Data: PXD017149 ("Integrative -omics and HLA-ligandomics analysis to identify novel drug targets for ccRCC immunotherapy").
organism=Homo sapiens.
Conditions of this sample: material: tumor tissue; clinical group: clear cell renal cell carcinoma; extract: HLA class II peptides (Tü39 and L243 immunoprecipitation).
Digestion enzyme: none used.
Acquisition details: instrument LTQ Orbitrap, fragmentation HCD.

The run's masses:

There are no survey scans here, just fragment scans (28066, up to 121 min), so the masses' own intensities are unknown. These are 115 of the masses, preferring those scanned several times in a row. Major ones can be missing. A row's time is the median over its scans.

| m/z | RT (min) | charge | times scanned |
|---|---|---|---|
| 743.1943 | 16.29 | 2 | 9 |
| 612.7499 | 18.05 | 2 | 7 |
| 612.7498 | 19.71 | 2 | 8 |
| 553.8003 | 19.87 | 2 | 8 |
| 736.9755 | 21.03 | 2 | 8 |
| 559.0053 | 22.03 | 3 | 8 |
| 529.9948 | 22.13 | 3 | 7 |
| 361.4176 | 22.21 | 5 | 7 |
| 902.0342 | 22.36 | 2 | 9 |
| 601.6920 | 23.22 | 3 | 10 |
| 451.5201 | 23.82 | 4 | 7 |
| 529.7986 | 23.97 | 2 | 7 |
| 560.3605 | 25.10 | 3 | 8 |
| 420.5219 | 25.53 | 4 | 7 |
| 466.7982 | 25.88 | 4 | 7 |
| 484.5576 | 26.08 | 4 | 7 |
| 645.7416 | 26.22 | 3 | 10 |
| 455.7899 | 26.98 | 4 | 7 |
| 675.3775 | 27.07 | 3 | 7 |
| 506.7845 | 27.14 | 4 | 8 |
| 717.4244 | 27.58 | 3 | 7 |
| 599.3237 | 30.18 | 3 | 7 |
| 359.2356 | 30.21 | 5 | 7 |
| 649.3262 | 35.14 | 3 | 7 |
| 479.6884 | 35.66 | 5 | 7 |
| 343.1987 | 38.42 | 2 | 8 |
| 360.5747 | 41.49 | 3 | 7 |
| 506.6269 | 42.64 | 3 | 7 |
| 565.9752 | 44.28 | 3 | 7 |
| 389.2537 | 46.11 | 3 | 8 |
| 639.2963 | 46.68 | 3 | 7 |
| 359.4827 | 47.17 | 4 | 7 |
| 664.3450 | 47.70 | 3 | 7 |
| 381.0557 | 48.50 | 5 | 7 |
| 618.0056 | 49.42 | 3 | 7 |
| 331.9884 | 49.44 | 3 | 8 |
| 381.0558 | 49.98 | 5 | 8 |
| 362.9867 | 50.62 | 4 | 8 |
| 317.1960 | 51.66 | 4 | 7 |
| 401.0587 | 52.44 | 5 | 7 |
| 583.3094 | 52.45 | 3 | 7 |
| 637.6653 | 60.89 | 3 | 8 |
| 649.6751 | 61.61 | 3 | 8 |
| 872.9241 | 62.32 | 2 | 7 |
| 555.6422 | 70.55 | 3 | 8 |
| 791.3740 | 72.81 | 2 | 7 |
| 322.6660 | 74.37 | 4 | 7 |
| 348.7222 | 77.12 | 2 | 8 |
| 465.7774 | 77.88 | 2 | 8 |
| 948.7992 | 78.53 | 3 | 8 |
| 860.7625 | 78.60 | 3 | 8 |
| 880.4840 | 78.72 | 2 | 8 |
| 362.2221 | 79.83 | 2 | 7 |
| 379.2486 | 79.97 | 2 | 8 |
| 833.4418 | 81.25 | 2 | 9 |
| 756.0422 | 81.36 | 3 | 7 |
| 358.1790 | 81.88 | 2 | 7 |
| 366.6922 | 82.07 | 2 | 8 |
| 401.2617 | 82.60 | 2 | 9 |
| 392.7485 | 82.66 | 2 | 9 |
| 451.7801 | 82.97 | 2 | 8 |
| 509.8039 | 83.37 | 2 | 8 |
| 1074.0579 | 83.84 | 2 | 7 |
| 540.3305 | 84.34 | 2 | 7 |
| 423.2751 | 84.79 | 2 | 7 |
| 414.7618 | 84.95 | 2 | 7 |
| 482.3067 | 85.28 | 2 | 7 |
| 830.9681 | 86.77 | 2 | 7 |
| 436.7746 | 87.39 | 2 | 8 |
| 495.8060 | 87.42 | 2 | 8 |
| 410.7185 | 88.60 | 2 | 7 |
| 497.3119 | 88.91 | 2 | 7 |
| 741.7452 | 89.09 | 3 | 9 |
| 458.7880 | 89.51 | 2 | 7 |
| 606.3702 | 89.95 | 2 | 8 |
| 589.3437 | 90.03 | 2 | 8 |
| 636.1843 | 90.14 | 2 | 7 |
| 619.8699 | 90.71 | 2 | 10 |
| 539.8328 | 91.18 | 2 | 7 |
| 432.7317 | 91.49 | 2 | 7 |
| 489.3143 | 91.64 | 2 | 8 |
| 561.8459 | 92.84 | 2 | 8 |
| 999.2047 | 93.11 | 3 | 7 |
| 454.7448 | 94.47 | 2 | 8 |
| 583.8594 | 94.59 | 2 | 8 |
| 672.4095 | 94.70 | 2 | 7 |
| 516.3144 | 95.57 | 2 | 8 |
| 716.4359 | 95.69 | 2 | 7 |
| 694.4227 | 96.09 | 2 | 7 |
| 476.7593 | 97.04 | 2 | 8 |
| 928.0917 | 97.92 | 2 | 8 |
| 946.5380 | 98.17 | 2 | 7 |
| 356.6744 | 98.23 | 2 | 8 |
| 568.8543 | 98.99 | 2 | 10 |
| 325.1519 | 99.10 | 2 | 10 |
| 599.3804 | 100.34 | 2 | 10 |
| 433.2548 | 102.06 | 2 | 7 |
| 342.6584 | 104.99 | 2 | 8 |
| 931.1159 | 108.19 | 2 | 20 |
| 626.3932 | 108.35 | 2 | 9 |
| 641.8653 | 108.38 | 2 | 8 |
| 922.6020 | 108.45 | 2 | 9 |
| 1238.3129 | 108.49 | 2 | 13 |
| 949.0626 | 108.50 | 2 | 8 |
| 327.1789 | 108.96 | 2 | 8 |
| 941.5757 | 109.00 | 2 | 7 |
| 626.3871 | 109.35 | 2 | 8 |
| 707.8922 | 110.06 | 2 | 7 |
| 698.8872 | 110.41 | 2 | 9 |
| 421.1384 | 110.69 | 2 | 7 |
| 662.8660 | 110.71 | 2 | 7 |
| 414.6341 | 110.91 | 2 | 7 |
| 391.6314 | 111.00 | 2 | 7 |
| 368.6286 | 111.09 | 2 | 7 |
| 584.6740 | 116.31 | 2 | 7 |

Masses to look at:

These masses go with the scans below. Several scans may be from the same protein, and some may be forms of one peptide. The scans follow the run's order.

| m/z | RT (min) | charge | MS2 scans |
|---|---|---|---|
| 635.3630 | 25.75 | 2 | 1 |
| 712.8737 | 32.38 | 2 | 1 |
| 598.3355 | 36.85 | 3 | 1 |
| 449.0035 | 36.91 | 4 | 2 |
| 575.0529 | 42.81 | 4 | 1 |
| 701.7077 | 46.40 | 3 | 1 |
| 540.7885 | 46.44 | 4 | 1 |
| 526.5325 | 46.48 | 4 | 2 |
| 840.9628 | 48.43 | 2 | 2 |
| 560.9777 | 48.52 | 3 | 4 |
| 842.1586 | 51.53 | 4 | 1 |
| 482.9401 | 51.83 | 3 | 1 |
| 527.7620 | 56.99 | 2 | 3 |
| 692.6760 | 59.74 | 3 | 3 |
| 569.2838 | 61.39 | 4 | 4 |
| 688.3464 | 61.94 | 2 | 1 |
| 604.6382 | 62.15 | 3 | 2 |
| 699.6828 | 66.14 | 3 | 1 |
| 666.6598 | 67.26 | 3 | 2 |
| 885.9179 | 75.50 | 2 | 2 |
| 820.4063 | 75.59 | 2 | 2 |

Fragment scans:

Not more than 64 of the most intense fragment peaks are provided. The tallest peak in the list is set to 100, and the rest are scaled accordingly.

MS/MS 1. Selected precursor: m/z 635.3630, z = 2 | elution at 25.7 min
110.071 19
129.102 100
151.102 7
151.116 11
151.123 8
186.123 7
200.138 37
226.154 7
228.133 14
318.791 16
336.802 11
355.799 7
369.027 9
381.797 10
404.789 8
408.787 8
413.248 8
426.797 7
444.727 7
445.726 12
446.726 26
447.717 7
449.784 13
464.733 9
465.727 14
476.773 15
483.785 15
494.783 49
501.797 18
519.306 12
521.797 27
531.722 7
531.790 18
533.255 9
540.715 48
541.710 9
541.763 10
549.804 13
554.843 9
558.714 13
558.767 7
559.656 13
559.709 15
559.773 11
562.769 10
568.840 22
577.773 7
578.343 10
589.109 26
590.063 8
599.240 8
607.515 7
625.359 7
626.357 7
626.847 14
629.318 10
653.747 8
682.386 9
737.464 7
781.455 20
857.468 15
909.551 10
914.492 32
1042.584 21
Peptide matches:
  NLKGPKVKGDVD (confidence 0.99)
Annotation:
m/z 200.138: a2
m/z 228.133: b2
m/z 413.248: b4
m/z 519.306: b10++
m/z 521.797: y10++
m/z 533.255: y5
m/z 568.840: b11++
m/z 578.343: y11++
m/z 625.359: PKVKGD internal
m/z 626.357: precursor-H2O++
m/z 626.847: precursor-NH3++
m/z 737.464: b7
m/z 857.468: y8
m/z 914.492: y9
m/z 1042.584: y10

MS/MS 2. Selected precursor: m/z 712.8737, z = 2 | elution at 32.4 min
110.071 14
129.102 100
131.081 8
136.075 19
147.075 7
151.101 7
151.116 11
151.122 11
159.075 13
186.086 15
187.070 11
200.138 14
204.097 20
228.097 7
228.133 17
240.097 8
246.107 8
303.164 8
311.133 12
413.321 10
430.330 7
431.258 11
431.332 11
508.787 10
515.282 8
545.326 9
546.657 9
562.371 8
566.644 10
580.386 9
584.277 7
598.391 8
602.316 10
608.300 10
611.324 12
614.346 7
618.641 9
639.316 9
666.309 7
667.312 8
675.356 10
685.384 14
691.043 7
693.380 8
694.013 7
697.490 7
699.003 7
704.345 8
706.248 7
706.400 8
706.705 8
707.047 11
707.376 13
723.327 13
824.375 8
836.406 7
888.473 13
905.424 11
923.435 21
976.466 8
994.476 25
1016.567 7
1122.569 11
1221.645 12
Peptide matches:
  SASYKADTVAKVQG (confidence 0.99)
Annotation:
m/z 131.081: a2
m/z 136.075: immonium Y
m/z 159.075: b2
m/z 186.086: y2-H2O
m/z 187.070: y2-NH3
m/z 200.138: KA internal
m/z 204.097: y2
m/z 228.097: b3-H2O
m/z 228.133: VQ internal
m/z 246.107: b3
m/z 303.164: y3
m/z 431.258: y4
m/z 508.787: y10++
m/z 602.316: b12-H2O++
m/z 608.300: b6
m/z 611.324: b12++
m/z 675.356: b13++
m/z 685.384: y7-NH3
m/z 723.327: b7
m/z 824.375: b8
m/z 888.473: y9
m/z 905.424: b9-H2O
m/z 923.435: b9
m/z 976.466: b10-H2O
m/z 994.476: b10
m/z 1016.567: y10
m/z 1122.569: b11
m/z 1221.645: b12

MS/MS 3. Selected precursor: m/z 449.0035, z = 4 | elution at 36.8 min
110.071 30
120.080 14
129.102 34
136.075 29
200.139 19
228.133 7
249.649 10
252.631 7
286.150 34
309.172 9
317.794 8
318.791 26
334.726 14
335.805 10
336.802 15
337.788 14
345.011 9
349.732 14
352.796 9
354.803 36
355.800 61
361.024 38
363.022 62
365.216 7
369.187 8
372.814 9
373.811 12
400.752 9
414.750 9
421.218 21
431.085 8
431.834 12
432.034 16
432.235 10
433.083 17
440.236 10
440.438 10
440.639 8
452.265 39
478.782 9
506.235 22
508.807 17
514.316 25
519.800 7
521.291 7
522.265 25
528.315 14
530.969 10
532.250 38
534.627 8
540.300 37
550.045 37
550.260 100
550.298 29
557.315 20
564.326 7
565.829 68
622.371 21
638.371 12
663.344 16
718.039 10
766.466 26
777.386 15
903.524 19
Peptide matches:
  REYTINIHKRIHGVG (confidence 0.99)
Annotation:
m/z 110.071: immonium H
m/z 136.075: immonium Y
m/z 200.139: IN-CO internal
m/z 228.133: IN internal
m/z 286.150: b2
m/z 369.187: y4
m/z 421.218: a3
m/z 452.265: y8++
m/z 508.807: y9++
m/z 521.291: b12+++
m/z 522.265: a4
m/z 532.250: b4-H2O
m/z 540.300: b13+++
m/z 550.260: b4
m/z 557.315: y10-NH3++
m/z 565.829: y10++
m/z 622.371: y11++
m/z 638.371: y6
m/z 663.344: b5
m/z 766.466: y7
m/z 777.386: b6
m/z 903.524: y8

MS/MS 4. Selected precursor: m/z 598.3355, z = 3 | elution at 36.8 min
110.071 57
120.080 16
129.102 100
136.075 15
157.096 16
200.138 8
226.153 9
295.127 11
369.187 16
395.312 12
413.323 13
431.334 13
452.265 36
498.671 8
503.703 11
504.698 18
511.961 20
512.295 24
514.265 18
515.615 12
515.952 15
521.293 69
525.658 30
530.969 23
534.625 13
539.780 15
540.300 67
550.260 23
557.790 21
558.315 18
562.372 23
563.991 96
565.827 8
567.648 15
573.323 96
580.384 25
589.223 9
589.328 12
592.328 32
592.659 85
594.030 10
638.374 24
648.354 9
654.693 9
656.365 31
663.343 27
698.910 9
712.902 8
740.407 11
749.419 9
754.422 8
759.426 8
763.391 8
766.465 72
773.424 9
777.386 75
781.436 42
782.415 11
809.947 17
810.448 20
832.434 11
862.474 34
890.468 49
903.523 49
The same neutral mass as scan 3, in a different charge state and at about the same time. Shared peaks include that scan's b5, b6, y4, y6, y7, y8, y8++ and y10++.
Peptide matches:
  REYTINIHKRIHGVG (confidence 0.99)
Annotation:
m/z 110.071: immonium H
m/z 136.075: immonium Y
m/z 157.096: y2-H2O
m/z 369.187: y4
m/z 452.265: y8++
m/z 514.265: b8++
m/z 550.260: b4
m/z 565.827: y10++
m/z 592.328: precursor-H2O+++
m/z 592.659: precursor-NH3+++
m/z 638.374: y6
m/z 656.365: b10++
m/z 663.343: b5
m/z 712.902: b11++
m/z 754.422: y13++
m/z 766.465: y7
m/z 777.386: b6
m/z 781.436: b12++
m/z 809.947: b13++
m/z 810.448: b13++ 13C
m/z 862.474: a7
m/z 890.468: b7
m/z 903.523: y8

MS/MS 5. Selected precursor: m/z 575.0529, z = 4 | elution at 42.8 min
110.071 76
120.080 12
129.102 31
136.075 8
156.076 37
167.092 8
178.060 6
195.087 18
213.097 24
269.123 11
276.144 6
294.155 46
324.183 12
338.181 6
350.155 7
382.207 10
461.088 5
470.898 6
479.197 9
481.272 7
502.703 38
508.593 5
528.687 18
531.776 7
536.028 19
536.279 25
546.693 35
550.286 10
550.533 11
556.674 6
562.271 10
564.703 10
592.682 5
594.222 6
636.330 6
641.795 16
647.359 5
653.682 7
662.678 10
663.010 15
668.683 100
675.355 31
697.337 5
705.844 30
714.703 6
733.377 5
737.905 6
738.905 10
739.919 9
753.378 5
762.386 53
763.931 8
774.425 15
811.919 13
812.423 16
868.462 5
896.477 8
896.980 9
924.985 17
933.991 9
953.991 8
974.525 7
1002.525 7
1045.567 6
Peptide matches:
  VGHPGNLVIKQRFSGIDEHGH (confidence 0.99)
Annotation:
m/z 110.071: immonium H
m/z 120.080: immonium F
m/z 129.102: a2
m/z 156.076: y1
m/z 195.087: y2-H2O
m/z 213.097: y2
m/z 269.123: PGN internal
m/z 276.144: b3-H2O
m/z 294.155: b3
m/z 338.181: b7++
m/z 350.155: y3
m/z 382.207: PGNL internal
m/z 470.898: y12+++
m/z 479.197: y4
m/z 481.272: PGNLV internal
m/z 508.593: y13+++
m/z 536.028: y19++++
m/z 536.279: y19++++ 13C
m/z 550.286: y20++++
m/z 550.533: y20++++ 13C
m/z 562.271: b6
m/z 594.222: y5
m/z 636.330: y17+++
m/z 641.795: y11++
m/z 647.359: a7
m/z 668.683: y18+++
m/z 675.355: b7
m/z 697.337: y12-NH3++
m/z 705.844: y12++
m/z 714.703: b20+++
m/z 733.377: y20+++
m/z 753.378: y13-H2O++
m/z 762.386: y13++
m/z 774.425: b8
m/z 811.919: y14++
m/z 812.423: y14++ 13C
m/z 868.462: y15++
m/z 953.991: y17++
m/z 974.525: b18++
m/z 1002.525: y18++

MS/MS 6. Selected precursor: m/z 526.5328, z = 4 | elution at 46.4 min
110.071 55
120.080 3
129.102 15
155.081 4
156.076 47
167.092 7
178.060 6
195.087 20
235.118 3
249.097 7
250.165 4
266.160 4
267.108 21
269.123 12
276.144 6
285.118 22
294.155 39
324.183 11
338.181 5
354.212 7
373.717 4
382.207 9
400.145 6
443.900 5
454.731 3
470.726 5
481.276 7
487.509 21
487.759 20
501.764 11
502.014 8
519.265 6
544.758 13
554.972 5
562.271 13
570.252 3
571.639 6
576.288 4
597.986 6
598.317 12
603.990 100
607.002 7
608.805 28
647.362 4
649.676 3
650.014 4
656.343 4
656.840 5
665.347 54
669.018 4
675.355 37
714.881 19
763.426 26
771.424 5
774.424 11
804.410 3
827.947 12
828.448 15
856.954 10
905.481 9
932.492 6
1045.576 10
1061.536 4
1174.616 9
Relative to scan 5, the neutral mass is about 194.08 Da lighter. Recurring here: that scan's b3, b6, b7, b7++, b8 and y1. Moved by the same mass, divided by the ion's charge: scan 5's b20+++ to 650.014 (b18+++ here), y4 to 285.118 (y2 here), y5 to 400.145 (y3 here), y11++ to 544.758 (y9++ here), y12++ to 608.805 (y10++ here).
Peptide matches:
  VGHPGNLVIKQRFSGIDEH (confidence 0.99)
Annotation:
m/z 110.071: immonium H
m/z 120.080: immonium F
m/z 129.102: a2
m/z 155.081: PG internal
m/z 156.076: y1
m/z 167.092: GH-CO internal
m/z 195.087: GH internal
m/z 235.118: HP internal
m/z 266.160: a3
m/z 267.108: y2-H2O
m/z 269.123: PGN internal
m/z 276.144: b3-H2O
m/z 285.118: y2
m/z 294.155: b3
m/z 338.181: b7++
m/z 382.207: PGNL internal
m/z 400.145: y3
m/z 443.900: y11+++
m/z 481.276: PGNLV internal
m/z 487.509: y17++++
m/z 487.759: y17++++ 13C
m/z 501.764: y18++++
m/z 502.014: y18++++ 13C
m/z 519.265: QRFS internal
m/z 544.758: y9++
m/z 562.271: b6
m/z 570.252: y5
m/z 571.639: y15+++
m/z 603.990: y16+++
m/z 607.002: b17+++
m/z 608.805: y10++
m/z 647.362: a7
m/z 649.676: y17+++
m/z 650.014: b18+++
m/z 656.343: y11-H2O++
m/z 656.840: y11-NH3++
m/z 665.347: y11++
m/z 675.355: b7
m/z 714.881: y12++
m/z 771.424: y13++
m/z 774.424: b8
m/z 828.448: y14++
m/z 856.954: y15++
m/z 905.481: y16++

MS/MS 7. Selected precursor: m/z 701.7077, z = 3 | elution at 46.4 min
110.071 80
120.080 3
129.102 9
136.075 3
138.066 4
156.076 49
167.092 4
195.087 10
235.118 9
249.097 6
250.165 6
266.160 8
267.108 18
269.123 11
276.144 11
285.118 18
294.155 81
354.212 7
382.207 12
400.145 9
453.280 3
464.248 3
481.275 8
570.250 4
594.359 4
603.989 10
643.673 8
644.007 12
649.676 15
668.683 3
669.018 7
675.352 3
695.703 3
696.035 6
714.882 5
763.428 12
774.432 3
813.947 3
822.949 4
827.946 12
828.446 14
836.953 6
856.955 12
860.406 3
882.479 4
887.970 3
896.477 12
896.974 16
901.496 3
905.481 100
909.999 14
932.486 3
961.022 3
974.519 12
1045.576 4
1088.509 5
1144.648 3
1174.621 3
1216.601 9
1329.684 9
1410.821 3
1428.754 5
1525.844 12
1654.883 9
The same neutral mass as scan 6, at another charge and at about the same time. Shared peaks include that scan's y3, y5, y12++, y14++, y15++, y16++, y16+++ and y17+++.
Peptide matches:
  VGHPGNLVIKQRFSGIDEH (confidence 0.99)
Annotation:
m/z 110.071: immonium H
m/z 120.080: immonium F
m/z 129.102: a2
m/z 138.066: y1-H2O
m/z 156.076: y1
m/z 167.092: GH-CO internal
m/z 195.087: GH internal
m/z 235.118: HP internal
m/z 266.160: a3
m/z 267.108: y2-H2O
m/z 269.123: PGN internal
m/z 276.144: b3-H2O
m/z 285.118: y2
m/z 294.155: b3
m/z 382.207: PGNL internal
m/z 400.145: y3
m/z 481.275: PGNLV internal
m/z 570.250: y5
m/z 594.359: PGNLVI internal
m/z 603.989: y16+++
m/z 649.676: y17+++
m/z 668.683: y18+++
m/z 669.018: y18+++ 13C
m/z 675.352: b7
m/z 695.703: precursor-H2O+++
m/z 696.035: precursor-NH3+++
m/z 714.882: y12++
m/z 828.446: y14++
m/z 856.955: y15++
m/z 896.477: y16-H2O++
m/z 896.974: y16-NH3++
m/z 905.481: y16++
m/z 909.999: b17++
m/z 974.519: b18++
m/z 1088.509: y9
m/z 1216.601: y10
m/z 1329.684: y11
m/z 1428.754: y12

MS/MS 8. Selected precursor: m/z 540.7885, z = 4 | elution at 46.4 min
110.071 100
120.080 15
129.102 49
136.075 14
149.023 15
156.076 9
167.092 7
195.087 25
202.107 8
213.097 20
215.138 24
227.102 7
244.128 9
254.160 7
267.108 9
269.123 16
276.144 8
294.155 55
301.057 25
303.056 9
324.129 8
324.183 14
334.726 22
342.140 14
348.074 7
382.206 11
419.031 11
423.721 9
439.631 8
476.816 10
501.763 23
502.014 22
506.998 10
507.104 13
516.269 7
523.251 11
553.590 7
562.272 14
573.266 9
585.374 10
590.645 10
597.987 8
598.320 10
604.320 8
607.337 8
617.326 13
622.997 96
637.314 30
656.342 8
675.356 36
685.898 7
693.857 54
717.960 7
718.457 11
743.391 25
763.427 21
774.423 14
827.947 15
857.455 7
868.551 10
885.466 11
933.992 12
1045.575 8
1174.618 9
Compared with scan 6, this peptide measures about 57.02 Da heavier. Recurring here: that scan's b3, b6, b7 and b8. Shifted by that mass, divided by the ion's charge: scan 6's y1 to 213.097 (y2 here), y2 to 342.140 (y3 here), y9++ to 573.266 (y10++ here), y10++ to 637.314 (y11++ here), y11++ to 693.857 (y12++ here).
Peptide matches:
  VGHPGNLVIKQRFSGIDEHG (confidence 0.90)
Annotation:
m/z 110.071: immonium H
m/z 120.080: immonium F
m/z 129.102: a2
m/z 195.087: y2-H2O
m/z 213.097: y2
m/z 267.108: EH internal
m/z 269.123: PGN internal
m/z 276.144: b3-H2O
m/z 294.155: b3
m/z 324.129: y3-H2O
m/z 342.140: y3
m/z 382.206: PGNL internal
m/z 501.763: y18++++
m/z 502.014: y18++++ 13C
m/z 562.272: b6
m/z 573.266: y10++
m/z 590.645: y16+++
m/z 622.997: y17+++
m/z 637.314: y11++
m/z 675.356: b7
m/z 693.857: y12++
m/z 743.391: y13++
m/z 774.423: b8
m/z 885.466: y16++
m/z 933.992: y17++

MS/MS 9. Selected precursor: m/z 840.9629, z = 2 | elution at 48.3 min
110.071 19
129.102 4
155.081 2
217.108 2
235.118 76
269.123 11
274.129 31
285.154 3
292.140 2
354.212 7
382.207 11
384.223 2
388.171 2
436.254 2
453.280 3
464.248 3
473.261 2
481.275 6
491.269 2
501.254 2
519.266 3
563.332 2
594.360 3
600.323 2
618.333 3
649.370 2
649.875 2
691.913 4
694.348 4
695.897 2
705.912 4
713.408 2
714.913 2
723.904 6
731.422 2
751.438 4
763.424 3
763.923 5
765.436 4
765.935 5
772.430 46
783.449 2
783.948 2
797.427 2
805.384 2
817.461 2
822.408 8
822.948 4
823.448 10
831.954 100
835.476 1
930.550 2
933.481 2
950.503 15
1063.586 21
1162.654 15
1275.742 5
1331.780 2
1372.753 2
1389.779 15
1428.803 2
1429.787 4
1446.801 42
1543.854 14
Peptide matches:
  HPGNLVIKQRFSGID (confidence 0.99)
Annotation:
m/z 110.071: immonium H
m/z 155.081: PG internal
m/z 217.108: b2-H2O
m/z 235.118: b2
m/z 269.123: PGN internal
m/z 274.129: b3-H2O
m/z 285.154: GNL internal
m/z 292.140: b3
m/z 382.207: PGNL internal
m/z 384.223: GNLV internal
m/z 388.171: b4-H2O
m/z 481.275: PGNLV internal
m/z 491.269: a5
m/z 501.254: b5-H2O
m/z 519.266: b5
m/z 563.332: b10-H2O++
m/z 594.360: PGNLVI internal
m/z 600.323: b6-H2O
m/z 618.333: b6
m/z 694.348: y6
m/z 713.408: b7-H2O
m/z 723.904: y13++
m/z 731.422: b7
m/z 763.424: y14-H2O++
m/z 763.923: y14-NH3++
m/z 765.436: b14-H2O++
m/z 765.935: b14-H2O++ 13C
m/z 772.430: y14++
m/z 805.384: y7-NH3
m/z 822.408: y7
m/z 831.954: precursor-H2O++
m/z 933.481: y8-NH3
m/z 950.503: y8
m/z 1063.586: y9
m/z 1162.654: y10
m/z 1275.742: y11
m/z 1372.753: y12-NH3
m/z 1389.779: y12
m/z 1428.803: y13-H2O
m/z 1429.787: y13-NH3
m/z 1446.801: y13
m/z 1543.854: y14

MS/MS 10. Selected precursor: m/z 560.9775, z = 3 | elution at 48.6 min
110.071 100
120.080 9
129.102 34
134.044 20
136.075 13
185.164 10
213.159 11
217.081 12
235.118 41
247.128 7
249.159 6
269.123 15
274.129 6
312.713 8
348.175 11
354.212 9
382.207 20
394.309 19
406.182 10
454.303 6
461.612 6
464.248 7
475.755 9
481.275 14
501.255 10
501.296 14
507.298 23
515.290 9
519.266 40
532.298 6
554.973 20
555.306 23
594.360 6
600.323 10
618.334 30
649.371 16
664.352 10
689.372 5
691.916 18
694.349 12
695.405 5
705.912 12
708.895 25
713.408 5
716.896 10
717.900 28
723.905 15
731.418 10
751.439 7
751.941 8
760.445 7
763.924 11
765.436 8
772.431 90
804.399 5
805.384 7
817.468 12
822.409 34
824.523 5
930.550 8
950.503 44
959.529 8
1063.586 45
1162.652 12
Same neutral mass as scan 9, in a different charge state and at about the same time. Shared peaks include that scan's b7, y6, y7, y8, y9, y10, y13++ and y14++.
Peptide matches:
  HPGNLVIKQRFSGID (confidence 0.99)
Annotation:
m/z 110.071: immonium H
m/z 120.080: immonium F
m/z 134.044: y1
m/z 185.164: LV-CO internal
m/z 213.159: LV internal
m/z 235.118: b2
m/z 247.128: y2
m/z 269.123: PGN internal
m/z 274.129: b3-H2O
m/z 382.207: PGNL internal
m/z 406.182: b4
m/z 475.755: y8++
m/z 481.275: PGNLV internal
m/z 501.255: b5-H2O
m/z 515.290: y14+++
m/z 519.266: b5
m/z 532.298: y9++
m/z 554.973: precursor-H2O+++
m/z 555.306: precursor-NH3+++
m/z 594.360: PGNLVI internal
m/z 600.323: b6-H2O
m/z 618.334: b6
m/z 694.349: y6
m/z 708.895: b13-H2O++
m/z 713.408: b7-H2O
m/z 717.900: b13++
m/z 723.905: y13++
m/z 731.418: b7
m/z 763.924: y14-NH3++
m/z 765.436: b14-H2O++
m/z 772.431: y14++
m/z 804.399: y7-H2O
m/z 805.384: y7-NH3
m/z 822.409: y7
m/z 950.503: y8
m/z 1063.586: y9
m/z 1162.652: y10

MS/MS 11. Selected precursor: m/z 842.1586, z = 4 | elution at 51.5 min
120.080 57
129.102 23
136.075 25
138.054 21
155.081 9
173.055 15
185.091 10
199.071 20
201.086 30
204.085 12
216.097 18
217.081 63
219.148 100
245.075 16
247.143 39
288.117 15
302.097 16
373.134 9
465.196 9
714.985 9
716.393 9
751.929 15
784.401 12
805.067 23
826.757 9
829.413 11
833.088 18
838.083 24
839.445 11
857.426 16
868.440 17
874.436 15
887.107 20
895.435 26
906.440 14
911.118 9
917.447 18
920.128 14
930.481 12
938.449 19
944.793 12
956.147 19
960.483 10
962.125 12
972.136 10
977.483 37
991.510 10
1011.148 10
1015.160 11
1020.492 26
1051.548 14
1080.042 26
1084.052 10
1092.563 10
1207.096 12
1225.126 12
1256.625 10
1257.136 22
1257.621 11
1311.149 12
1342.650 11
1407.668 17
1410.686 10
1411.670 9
Peptide matches: none found

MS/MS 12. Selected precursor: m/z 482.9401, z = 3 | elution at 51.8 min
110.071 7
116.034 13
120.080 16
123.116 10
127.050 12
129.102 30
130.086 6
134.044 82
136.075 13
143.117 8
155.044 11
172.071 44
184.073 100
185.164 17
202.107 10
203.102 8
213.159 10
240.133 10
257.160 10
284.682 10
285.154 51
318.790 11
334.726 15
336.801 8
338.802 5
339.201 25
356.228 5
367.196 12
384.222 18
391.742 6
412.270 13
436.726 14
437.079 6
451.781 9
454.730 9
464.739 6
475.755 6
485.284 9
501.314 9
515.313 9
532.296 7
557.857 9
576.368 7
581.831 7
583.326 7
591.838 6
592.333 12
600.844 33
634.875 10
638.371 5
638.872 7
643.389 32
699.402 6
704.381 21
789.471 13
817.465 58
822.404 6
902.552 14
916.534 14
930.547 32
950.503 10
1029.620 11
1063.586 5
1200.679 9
Relative to scan 10, the neutral mass is about 234.11 Da lighter. The peaks in common include scan 10's y1, y7, y8, y8++, y9 and y9++. Moved by the same mass, divided by the ion's charge: scan 10's b4 to 172.071 (b2 here), b5 to 285.154 (b3 here), b6 to 384.222 (b4 here), b13++ to 600.844 (b11++ here).
Peptide matches:
  GNLVIKQRFSGID (confidence 0.99)
Annotation:
m/z 116.034: y1-H2O
m/z 120.080: immonium F
m/z 134.044: y1
m/z 155.044: b2-NH3
m/z 172.071: b2
m/z 257.160: a3
m/z 285.154: b3
m/z 356.228: a4
m/z 367.196: b4-NH3
m/z 384.222: b4
m/z 475.755: y8++
m/z 532.296: y9++
m/z 581.831: y10++
m/z 591.838: b11-H2O++
m/z 592.333: b11-NH3++
m/z 600.844: b11++
m/z 638.371: y11++
m/z 638.872: y11++ 13C
m/z 822.404: y7
m/z 950.503: y8
m/z 1063.586: y9
m/z 1200.679: b11

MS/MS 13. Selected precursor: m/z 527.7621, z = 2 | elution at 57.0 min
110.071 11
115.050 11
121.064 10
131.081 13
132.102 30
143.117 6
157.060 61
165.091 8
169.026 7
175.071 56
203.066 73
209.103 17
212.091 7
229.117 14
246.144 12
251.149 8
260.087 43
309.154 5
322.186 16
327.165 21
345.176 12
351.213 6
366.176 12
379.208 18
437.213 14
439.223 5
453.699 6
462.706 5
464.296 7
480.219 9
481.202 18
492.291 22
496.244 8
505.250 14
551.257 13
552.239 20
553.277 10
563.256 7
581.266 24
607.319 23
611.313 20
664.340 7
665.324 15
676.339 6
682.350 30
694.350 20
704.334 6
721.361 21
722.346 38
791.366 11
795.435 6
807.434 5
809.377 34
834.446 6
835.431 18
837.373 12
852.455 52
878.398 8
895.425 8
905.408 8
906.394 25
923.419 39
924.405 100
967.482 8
Peptide matches:
  DSGLAAGPPEAA-[Amidated] (confidence 0.45)
Annotation:
m/z 175.071: a2
m/z 203.066: b2
m/z 260.087: b3
m/z 611.313: y7
m/z 664.340: y8-H2O
m/z 682.350: y8
m/z 795.435: y9
m/z 834.446: y10-H2O
m/z 852.455: y10

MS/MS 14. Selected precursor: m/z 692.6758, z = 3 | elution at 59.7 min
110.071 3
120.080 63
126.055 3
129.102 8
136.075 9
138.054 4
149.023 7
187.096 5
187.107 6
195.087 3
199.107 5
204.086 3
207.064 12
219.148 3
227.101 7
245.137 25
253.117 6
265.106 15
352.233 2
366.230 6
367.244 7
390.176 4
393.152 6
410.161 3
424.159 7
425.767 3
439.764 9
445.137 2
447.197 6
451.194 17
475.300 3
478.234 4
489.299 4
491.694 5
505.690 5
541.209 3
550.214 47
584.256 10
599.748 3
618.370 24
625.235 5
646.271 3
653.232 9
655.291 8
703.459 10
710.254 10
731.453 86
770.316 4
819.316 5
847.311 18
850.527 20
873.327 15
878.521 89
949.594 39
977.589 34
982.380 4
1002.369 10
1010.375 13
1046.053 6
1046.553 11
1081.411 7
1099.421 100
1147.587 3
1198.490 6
Peptide matches:
  RPIPPGLFVPECDAHGHYA (confidence 0.99)
Annotation:
m/z 110.071: immonium H
m/z 120.080: immonium F
m/z 136.075: immonium Y
m/z 195.087: HG internal
m/z 199.107: PE-CO internal
m/z 227.101: PE internal
m/z 253.117: y2
m/z 366.230: b7++
m/z 367.244: b3
m/z 390.176: y3
m/z 439.764: b8++
m/z 445.137: PECD internal
m/z 447.197: y4
m/z 489.299: b9++
m/z 541.209: y10-H2O++
m/z 550.214: y10++
m/z 584.256: y5
m/z 599.748: y11++
m/z 618.370: b6
m/z 653.232: PECDAH internal
m/z 655.291: y6
m/z 703.459: a7
m/z 731.453: b7
m/z 770.316: y7
m/z 850.527: a8
m/z 873.327: y8
m/z 878.521: b8
m/z 949.594: a9
m/z 977.589: b9
m/z 1002.369: y9
m/z 1081.411: y10-H2O
m/z 1099.421: y10
m/z 1198.490: y11

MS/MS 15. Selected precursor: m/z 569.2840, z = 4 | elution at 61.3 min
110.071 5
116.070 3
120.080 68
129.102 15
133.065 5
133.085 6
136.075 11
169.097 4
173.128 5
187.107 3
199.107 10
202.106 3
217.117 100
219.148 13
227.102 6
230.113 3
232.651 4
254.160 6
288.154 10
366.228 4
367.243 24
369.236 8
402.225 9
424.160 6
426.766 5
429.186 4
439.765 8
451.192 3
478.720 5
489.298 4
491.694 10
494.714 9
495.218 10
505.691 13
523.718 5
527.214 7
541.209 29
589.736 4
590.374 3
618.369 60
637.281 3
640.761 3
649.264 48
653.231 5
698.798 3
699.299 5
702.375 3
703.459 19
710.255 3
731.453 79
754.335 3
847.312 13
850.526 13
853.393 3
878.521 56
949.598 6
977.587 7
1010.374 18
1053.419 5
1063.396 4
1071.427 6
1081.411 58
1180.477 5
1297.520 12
Compared with scan 14, the neutral mass is about 198.10 Da heavier. The peaks in common include scan 14's b3, b6, b7, b7++, b8, b8++, b9 and b9++. Shifted by that mass, divided by the ion's charge: that scan's y6 to 853.393 (y8 here), y8 to 1071.427 (y10 here), y10 to 1297.520 (y12 here), y10++ to 649.264 (y12++ here), y11++ to 698.798 (y13++ here).
Peptide matches:
  RPIPPGLFVPECDAHGHYAPT (confidence 0.99)
Annotation:
m/z 110.071: immonium H
m/z 120.080: immonium F
m/z 136.075: immonium Y
m/z 169.097: AP internal
m/z 199.107: y2-H2O
m/z 217.117: y2
m/z 227.102: PE internal
m/z 232.651: b4++
m/z 254.160: b2
m/z 288.154: y3
m/z 366.228: b7++
m/z 367.243: b3
m/z 429.186: GHYA internal
m/z 439.765: b8++
m/z 489.298: b9++
m/z 527.214: y10-H2O++
m/z 590.374: a6
m/z 618.369: b6
m/z 649.264: y12++
m/z 653.231: PECDAH internal
m/z 698.798: y13++
m/z 699.299: y13++ 13C
m/z 703.459: a7
m/z 731.453: b7
m/z 850.526: a8
m/z 853.393: y8
m/z 878.521: b8
m/z 949.598: a9
m/z 977.587: b9
m/z 1053.419: y10-H2O
m/z 1071.427: y10
m/z 1297.520: y12

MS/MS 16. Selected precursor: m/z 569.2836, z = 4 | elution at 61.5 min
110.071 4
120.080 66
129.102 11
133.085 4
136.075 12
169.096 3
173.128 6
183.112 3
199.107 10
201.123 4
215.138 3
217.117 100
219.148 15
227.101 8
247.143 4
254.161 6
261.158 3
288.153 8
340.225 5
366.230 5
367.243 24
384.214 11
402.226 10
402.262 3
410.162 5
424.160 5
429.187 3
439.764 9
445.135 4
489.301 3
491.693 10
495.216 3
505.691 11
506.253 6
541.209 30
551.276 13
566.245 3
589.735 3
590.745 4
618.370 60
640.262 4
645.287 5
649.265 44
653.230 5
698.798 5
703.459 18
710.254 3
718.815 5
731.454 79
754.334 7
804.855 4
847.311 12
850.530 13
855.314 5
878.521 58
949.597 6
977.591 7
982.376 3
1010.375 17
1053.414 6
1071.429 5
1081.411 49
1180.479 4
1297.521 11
Same precursor as scan 15 and at about the same time. Shared peaks include that scan's b9, b9++, y2, y3, y10, y12, y12++ and y13++.
Peptide matches:
  RPIPPGLFVPECDAHGHYAPT (confidence 0.99)
Annotation:
m/z 110.071: immonium H
m/z 120.080: immonium F
m/z 136.075: immonium Y
m/z 169.096: AP internal
m/z 199.107: y2-H2O
m/z 217.117: y2
m/z 219.148: FV-CO internal
m/z 227.101: PE internal
m/z 247.143: FV internal
m/z 254.161: b2
m/z 261.158: LF internal
m/z 288.153: y3
m/z 366.230: b7++
m/z 367.243: b3
m/z 429.187: GHYA internal
m/z 439.764: b8++
m/z 445.135: PECD internal
m/z 489.301: b9++
m/z 618.370: b6
m/z 640.262: y12-H2O++
m/z 649.265: y12++
m/z 653.230: PECDAH internal
m/z 698.798: y13++
m/z 703.459: a7
m/z 731.454: b7
m/z 850.530: a8
m/z 878.521: b8
m/z 949.597: a9
m/z 977.591: b9
m/z 1053.414: y10-H2O
m/z 1071.429: y10
m/z 1297.521: y12

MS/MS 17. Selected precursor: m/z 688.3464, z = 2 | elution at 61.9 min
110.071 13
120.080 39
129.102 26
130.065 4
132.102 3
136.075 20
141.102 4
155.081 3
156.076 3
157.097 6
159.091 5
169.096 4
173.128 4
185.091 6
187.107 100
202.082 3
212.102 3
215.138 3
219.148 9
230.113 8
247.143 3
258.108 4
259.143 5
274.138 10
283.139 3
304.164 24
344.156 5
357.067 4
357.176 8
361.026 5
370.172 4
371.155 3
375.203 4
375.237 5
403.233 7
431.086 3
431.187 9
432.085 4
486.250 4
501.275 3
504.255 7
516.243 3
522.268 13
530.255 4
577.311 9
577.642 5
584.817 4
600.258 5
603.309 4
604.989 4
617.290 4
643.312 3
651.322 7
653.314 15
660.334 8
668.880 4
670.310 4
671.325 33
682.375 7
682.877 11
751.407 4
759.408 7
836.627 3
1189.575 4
Peptide matches:
  GVFVQEVTQNSPA (confidence 0.99)
Annotation:
m/z 120.080: immonium F
m/z 129.102: a2
m/z 157.097: b2
m/z 169.096: y2-H2O
m/z 185.091: SP internal
m/z 187.107: y2
m/z 202.082: NS internal
m/z 212.102: TQ-H2O internal
m/z 219.148: VF-CO internal
m/z 230.113: TQ internal
m/z 247.143: VF internal
m/z 258.108: QE internal
m/z 274.138: y3
m/z 304.164: b3
m/z 344.156: TQN internal
m/z 357.176: VQE internal
m/z 370.172: y4-H2O
m/z 371.155: y4-NH3
m/z 375.203: FVQ internal
m/z 375.237: a4
m/z 403.233: b4
m/z 431.187: TQNS internal
m/z 516.243: y5
m/z 600.258: y6-NH3
m/z 617.290: y6
m/z 643.312: b6-NH3
m/z 660.334: b6
m/z 759.408: b7
m/z 1189.575: b11

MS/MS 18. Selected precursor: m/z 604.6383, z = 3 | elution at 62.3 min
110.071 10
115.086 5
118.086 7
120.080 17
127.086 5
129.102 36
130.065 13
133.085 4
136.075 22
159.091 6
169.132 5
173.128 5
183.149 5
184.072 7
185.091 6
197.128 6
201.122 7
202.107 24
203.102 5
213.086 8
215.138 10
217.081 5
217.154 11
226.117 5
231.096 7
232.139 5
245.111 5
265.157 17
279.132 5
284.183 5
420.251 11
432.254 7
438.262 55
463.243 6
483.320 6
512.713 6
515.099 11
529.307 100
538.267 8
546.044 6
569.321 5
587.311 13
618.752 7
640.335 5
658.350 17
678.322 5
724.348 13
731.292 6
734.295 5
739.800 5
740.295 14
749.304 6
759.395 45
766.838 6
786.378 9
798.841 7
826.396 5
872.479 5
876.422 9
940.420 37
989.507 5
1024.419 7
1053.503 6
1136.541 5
Peptide matches:
  KM[Oxidation]VYWTDITEPSIGR (confidence 0.99)
Annotation:
m/z 136.075: immonium Y
m/z 159.091: immonium W
m/z 173.128: SI-CO internal
m/z 185.091: PS internal
m/z 197.128: IT-H2O internal
m/z 201.122: SI internal
m/z 203.102: TE-CO internal
m/z 213.086: TE-H2O internal
m/z 215.138: IT internal
m/z 217.081: TD internal
m/z 231.096: TE internal
m/z 232.139: y2
m/z 265.157: y5++
m/z 432.254: y4
m/z 529.307: y5
m/z 538.267: b4
m/z 640.335: y6-H2O
m/z 658.350: y6
m/z 724.348: b5
m/z 759.395: y7
m/z 872.479: y8
m/z 876.422: b7-CH4SO
m/z 940.420: b7
m/z 989.507: b8-CH4SO
m/z 1053.503: b8
m/z 1136.541: b9-H2O

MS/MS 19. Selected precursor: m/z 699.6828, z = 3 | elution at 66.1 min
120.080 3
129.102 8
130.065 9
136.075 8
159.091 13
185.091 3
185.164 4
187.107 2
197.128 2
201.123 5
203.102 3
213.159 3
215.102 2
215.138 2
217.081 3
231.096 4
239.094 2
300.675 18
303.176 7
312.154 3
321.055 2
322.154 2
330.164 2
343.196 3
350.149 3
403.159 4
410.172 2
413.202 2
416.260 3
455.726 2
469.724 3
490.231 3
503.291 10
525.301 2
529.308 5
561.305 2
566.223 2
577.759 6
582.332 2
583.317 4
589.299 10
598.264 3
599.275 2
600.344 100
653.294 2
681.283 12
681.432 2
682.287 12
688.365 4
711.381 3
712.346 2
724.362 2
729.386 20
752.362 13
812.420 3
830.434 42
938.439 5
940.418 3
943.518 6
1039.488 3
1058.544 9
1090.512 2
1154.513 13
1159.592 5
Peptide matches:
  VDKM[Oxidation]VYWTDITEPSIGRA (confidence 0.99)
Annotation:
m/z 136.075: immonium Y
m/z 159.091: immonium W
m/z 185.091: PS internal
m/z 187.107: a2
m/z 197.128: IT-H2O internal
m/z 201.123: SI internal
m/z 203.102: TE-CO internal
m/z 215.102: b2
m/z 215.138: IT internal
m/z 217.081: TD internal
m/z 231.096: TE internal
m/z 300.675: y6++
m/z 303.176: y3
m/z 312.154: TDI-H2O internal
m/z 322.154: YW-CO internal
m/z 330.164: TDI internal
m/z 343.196: b3
m/z 350.149: YW internal
m/z 403.159: WTD internal
m/z 410.172: M[Oxidation]VY internal
m/z 416.260: y4
m/z 469.724: b7++
m/z 490.231: b4
m/z 503.291: y5
m/z 525.301: b5-CH4SO
m/z 561.305: a5
m/z 566.223: YWTD internal
m/z 577.759: b9++
m/z 582.332: y6-H2O
m/z 583.317: y6-NH3
m/z 589.299: b5
m/z 600.344: y6
m/z 688.365: b6-CH4SO
m/z 711.381: y7-H2O
m/z 724.362: a6
m/z 729.386: y7
m/z 752.362: b6
m/z 812.420: y8-H2O
m/z 830.434: y8
m/z 938.439: b7
m/z 943.518: y9
m/z 1039.488: b8
m/z 1058.544: y10
m/z 1090.512: b9-CH4SO
m/z 1154.513: b9
m/z 1159.592: y11

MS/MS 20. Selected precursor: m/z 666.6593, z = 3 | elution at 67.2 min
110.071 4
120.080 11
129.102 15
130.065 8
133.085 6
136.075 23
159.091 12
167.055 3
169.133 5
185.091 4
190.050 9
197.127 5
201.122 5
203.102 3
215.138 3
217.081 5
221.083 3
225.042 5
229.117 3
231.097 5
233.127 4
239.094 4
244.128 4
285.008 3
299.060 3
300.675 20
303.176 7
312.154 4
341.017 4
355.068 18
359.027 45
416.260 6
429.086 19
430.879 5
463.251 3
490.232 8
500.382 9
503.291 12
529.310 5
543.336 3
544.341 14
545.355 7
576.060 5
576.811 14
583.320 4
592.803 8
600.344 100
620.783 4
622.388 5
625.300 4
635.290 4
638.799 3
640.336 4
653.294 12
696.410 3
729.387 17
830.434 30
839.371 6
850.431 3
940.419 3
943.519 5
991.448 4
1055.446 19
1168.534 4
Compared with scan 19, the neutral mass is about 99.07 Da lighter. Shared peaks include that scan's y3, y4, y5, y6, y6++, y7, y8 and y9. Moved by the same mass: scan 19's b3 to 244.128 (b2 here), b5 to 490.232 (b4 here), b6 to 653.294 (b5 here), b7 to 839.371 (b6 here), b8 to 940.419 (b7 here).
Peptide matches:
  DKM[Oxidation]VYWTDITEPSIGRA (confidence 0.99)
Annotation:
m/z 136.075: immonium Y
m/z 159.091: immonium W
m/z 185.091: PS internal
m/z 197.127: IT-H2O internal
m/z 201.122: SI internal
m/z 203.102: TE-CO internal
m/z 215.138: IT internal
m/z 217.081: TD internal
m/z 229.117: DI internal
m/z 231.097: TE internal
m/z 244.128: b2
m/z 300.675: y6++
m/z 303.176: y3
m/z 416.260: y4
m/z 490.232: b4
m/z 503.291: y5
m/z 583.320: y6-NH3
m/z 600.344: y6
m/z 625.300: a5
m/z 635.290: b10++
m/z 653.294: b5
m/z 729.387: y7
m/z 830.434: y8
m/z 839.371: b6
m/z 940.419: b7
m/z 943.519: y9
m/z 991.448: b8-CH4SO
m/z 1055.446: b8
m/z 1168.534: b9

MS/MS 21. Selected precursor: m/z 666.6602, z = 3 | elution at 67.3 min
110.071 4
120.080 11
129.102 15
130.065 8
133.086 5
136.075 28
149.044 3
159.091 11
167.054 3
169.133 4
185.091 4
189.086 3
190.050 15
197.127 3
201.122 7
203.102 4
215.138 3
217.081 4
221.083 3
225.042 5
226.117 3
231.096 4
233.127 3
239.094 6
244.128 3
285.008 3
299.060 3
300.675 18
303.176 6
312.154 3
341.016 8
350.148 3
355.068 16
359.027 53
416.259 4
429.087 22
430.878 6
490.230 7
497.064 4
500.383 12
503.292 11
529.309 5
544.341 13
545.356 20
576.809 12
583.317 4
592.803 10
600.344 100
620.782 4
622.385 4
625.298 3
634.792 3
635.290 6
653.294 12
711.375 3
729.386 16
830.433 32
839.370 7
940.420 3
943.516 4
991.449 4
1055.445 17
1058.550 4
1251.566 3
Same precursor as scan 20 and at about the same time. Recurring here: scan 20's y3, y4, y5, y6, y6++, y7, y8 and y9.
Peptide matches:
  DKM[Oxidation]VYWTDITEPSIGRA (confidence 0.99)
Annotation:
m/z 136.075: immonium Y
m/z 159.091: immonium W
m/z 185.091: PS internal
m/z 189.086: TD-CO internal
m/z 197.127: IT-H2O internal
m/z 201.122: SI internal
m/z 203.102: TE-CO internal
m/z 215.138: IT internal
m/z 217.081: TD internal
m/z 226.117: b2-H2O
m/z 231.096: TE internal
m/z 244.128: b2
m/z 300.675: y6++
m/z 303.176: y3
m/z 350.148: YW internal
m/z 416.259: y4
m/z 490.230: b4
m/z 503.292: y5
m/z 583.317: y6-NH3
m/z 600.344: y6
m/z 625.298: a5
m/z 635.290: b10++
m/z 653.294: b5
m/z 711.375: y7-H2O
m/z 729.386: y7
m/z 830.433: y8
m/z 839.370: b6
m/z 940.420: b7
m/z 943.516: y9
m/z 991.449: b8-CH4SO
m/z 1055.445: b8
m/z 1058.550: y10
m/z 1251.566: b10-H2O

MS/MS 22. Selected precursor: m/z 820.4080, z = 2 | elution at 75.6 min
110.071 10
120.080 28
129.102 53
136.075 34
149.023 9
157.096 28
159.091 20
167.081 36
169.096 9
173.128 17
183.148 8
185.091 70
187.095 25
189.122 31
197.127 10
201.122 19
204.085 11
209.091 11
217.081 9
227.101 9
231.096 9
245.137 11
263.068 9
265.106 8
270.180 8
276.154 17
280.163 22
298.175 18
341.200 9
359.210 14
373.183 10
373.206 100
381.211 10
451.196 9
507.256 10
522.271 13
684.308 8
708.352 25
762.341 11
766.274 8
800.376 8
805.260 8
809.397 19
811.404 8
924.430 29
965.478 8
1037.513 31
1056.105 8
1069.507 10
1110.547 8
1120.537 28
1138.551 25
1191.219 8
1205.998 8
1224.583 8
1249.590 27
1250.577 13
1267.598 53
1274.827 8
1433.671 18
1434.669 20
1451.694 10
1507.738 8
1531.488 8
Peptide matches:
  KMVYWTDITEPSIG (confidence 0.99)
Annotation:
m/z 136.075: immonium Y
m/z 157.096: PS-CO internal
m/z 159.091: immonium W
m/z 167.081: PS-H2O internal
m/z 173.128: SI-CO internal
m/z 185.091: PS internal
m/z 189.122: y2
m/z 201.122: SI internal
m/z 209.091: EP-H2O internal
m/z 217.081: TD internal
m/z 227.101: EP internal
m/z 231.096: TE internal
m/z 276.154: y3
m/z 280.163: PSI-H2O internal
m/z 298.175: PSI internal
m/z 341.200: b3-H2O
m/z 359.210: b3
m/z 373.206: y4
m/z 451.196: YWT internal
m/z 522.271: b4
m/z 708.352: b5
m/z 809.397: b6
m/z 924.430: b7
m/z 1037.513: b8
m/z 1120.537: b9-H2O
m/z 1138.551: b9
m/z 1249.590: b10-H2O
m/z 1250.577: b10-NH3
m/z 1267.598: b10
m/z 1433.671: b12-H2O
m/z 1434.669: b12-H2O 13C

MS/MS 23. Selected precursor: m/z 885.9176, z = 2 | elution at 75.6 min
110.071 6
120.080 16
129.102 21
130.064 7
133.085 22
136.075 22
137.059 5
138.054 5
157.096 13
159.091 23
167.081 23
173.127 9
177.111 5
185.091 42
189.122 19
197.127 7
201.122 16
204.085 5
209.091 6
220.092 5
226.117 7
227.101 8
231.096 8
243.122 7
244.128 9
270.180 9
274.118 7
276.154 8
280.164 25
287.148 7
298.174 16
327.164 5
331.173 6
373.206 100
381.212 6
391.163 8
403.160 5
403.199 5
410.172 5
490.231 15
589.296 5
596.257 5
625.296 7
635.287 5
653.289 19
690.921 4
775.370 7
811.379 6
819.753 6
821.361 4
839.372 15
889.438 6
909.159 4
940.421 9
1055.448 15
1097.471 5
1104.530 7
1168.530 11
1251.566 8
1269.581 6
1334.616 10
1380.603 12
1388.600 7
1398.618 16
Relative to scan 20, the neutral mass is about 227.14 Da lighter. Recurring here: scan 20's b2, b4, b5, b6, b7, b8, b9 and b10++. Shifted by that mass: scan 20's y4 to 189.122 (y2 here), y5 to 276.154 (y3 here), y6 to 373.206 (y4 here).
Peptide matches:
  DKM[Oxidation]VYWTDITEPSIG (confidence 0.99)
Annotation:
m/z 136.075: immonium Y
m/z 157.096: PS-CO internal
m/z 159.091: immonium W
m/z 167.081: PS-H2O internal
m/z 173.127: SI-CO internal
m/z 185.091: PS internal
m/z 189.122: y2
m/z 201.122: SI internal
m/z 226.117: b2-H2O
m/z 227.101: b2-NH3
m/z 231.096: TE internal
m/z 244.128: b2
m/z 276.154: y3
m/z 280.164: PSI-H2O internal
m/z 298.174: PSI internal
m/z 327.164: b3-CH4SO
m/z 373.206: y4
m/z 391.163: b3
m/z 403.160: WTD internal
m/z 410.172: M[Oxidation]VY internal
m/z 490.231: b4
m/z 589.296: b5-CH4SO
m/z 625.296: a5
m/z 635.287: b10++
m/z 653.289: b5
m/z 775.370: b6-CH4SO
m/z 811.379: a6
m/z 821.361: b6-H2O
m/z 839.372: b6
m/z 940.421: b7
m/z 1055.448: b8
m/z 1104.530: b9-CH4SO
m/z 1168.530: b9
m/z 1251.566: b10-H2O
m/z 1269.581: b10
m/z 1334.616: b11-CH4SO
m/z 1380.603: b11-H2O
m/z 1398.618: b11

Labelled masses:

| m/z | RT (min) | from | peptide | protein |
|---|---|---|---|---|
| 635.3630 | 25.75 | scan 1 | NLKGPKVKGDVD | AHNAK |
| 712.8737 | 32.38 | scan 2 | SASYKADTVAKVQG | APOB |
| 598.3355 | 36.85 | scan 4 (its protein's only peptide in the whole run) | REYTINIHKRIHGVG | RPL31 (rests on one peptide) |
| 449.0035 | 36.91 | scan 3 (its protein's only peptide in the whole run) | REYTINIHKRIHGVG | RPL31 (rests on one peptide) |
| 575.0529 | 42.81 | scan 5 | VGHPGNLVIKQRFSGIDEHGH | NID1 |
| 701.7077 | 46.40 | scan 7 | VGHPGNLVIKQRFSGIDEH | NID1 |
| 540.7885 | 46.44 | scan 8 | VGHPGNLVIKQRFSGIDEHG | NID1 |
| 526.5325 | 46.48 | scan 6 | VGHPGNLVIKQRFSGIDEH | NID1 |
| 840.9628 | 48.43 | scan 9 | HPGNLVIKQRFSGID | NID1 |
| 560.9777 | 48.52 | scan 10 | HPGNLVIKQRFSGID | NID1 |
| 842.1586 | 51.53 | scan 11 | not assigned | - |
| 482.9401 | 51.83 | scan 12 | GNLVIKQRFSGID | NID1 |
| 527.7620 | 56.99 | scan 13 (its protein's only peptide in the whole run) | DSGLAAGPPEAA-[Amidated] (only a guess) | FLYWCH2, if the peptide is right (rests on one peptide) |
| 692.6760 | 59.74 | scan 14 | RPIPPGLFVPECDAHGHYA | NID1 |
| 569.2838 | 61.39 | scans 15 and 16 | RPIPPGLFVPECDAHGHYAPT | NID1 |
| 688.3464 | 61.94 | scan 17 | GVFVQEVTQNSPA | AHNAK |
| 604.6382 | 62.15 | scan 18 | KM[Oxidation]VYWTDITEPSIGR | NID1 |
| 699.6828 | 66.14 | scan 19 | VDKM[Oxidation]VYWTDITEPSIGRA | NID1 |
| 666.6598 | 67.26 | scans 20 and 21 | DKM[Oxidation]VYWTDITEPSIGRA | NID1 |
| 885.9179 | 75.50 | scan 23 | DKM[Oxidation]VYWTDITEPSIG | NID1 |
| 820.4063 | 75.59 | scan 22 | KMVYWTDITEPSIG | NID1 |

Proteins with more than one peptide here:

- Scans 1 and 17: 2 peptides of Neuroblast differentiation-associated protein AHNAK (AHNAK, Q09666). These scans cover residues 31-43 and 2715-2726 of its 5890 residues.
- Scans 5, 6, 7, 8, 9, 10, 12, 14, 15, 16, 18, 19, 20, 21, 22 and 23: 12 peptides of Nidogen-1 (NID1, P14543). These scans cover residues 525-545, 867-887 and 988-1005 of its 1247 residues.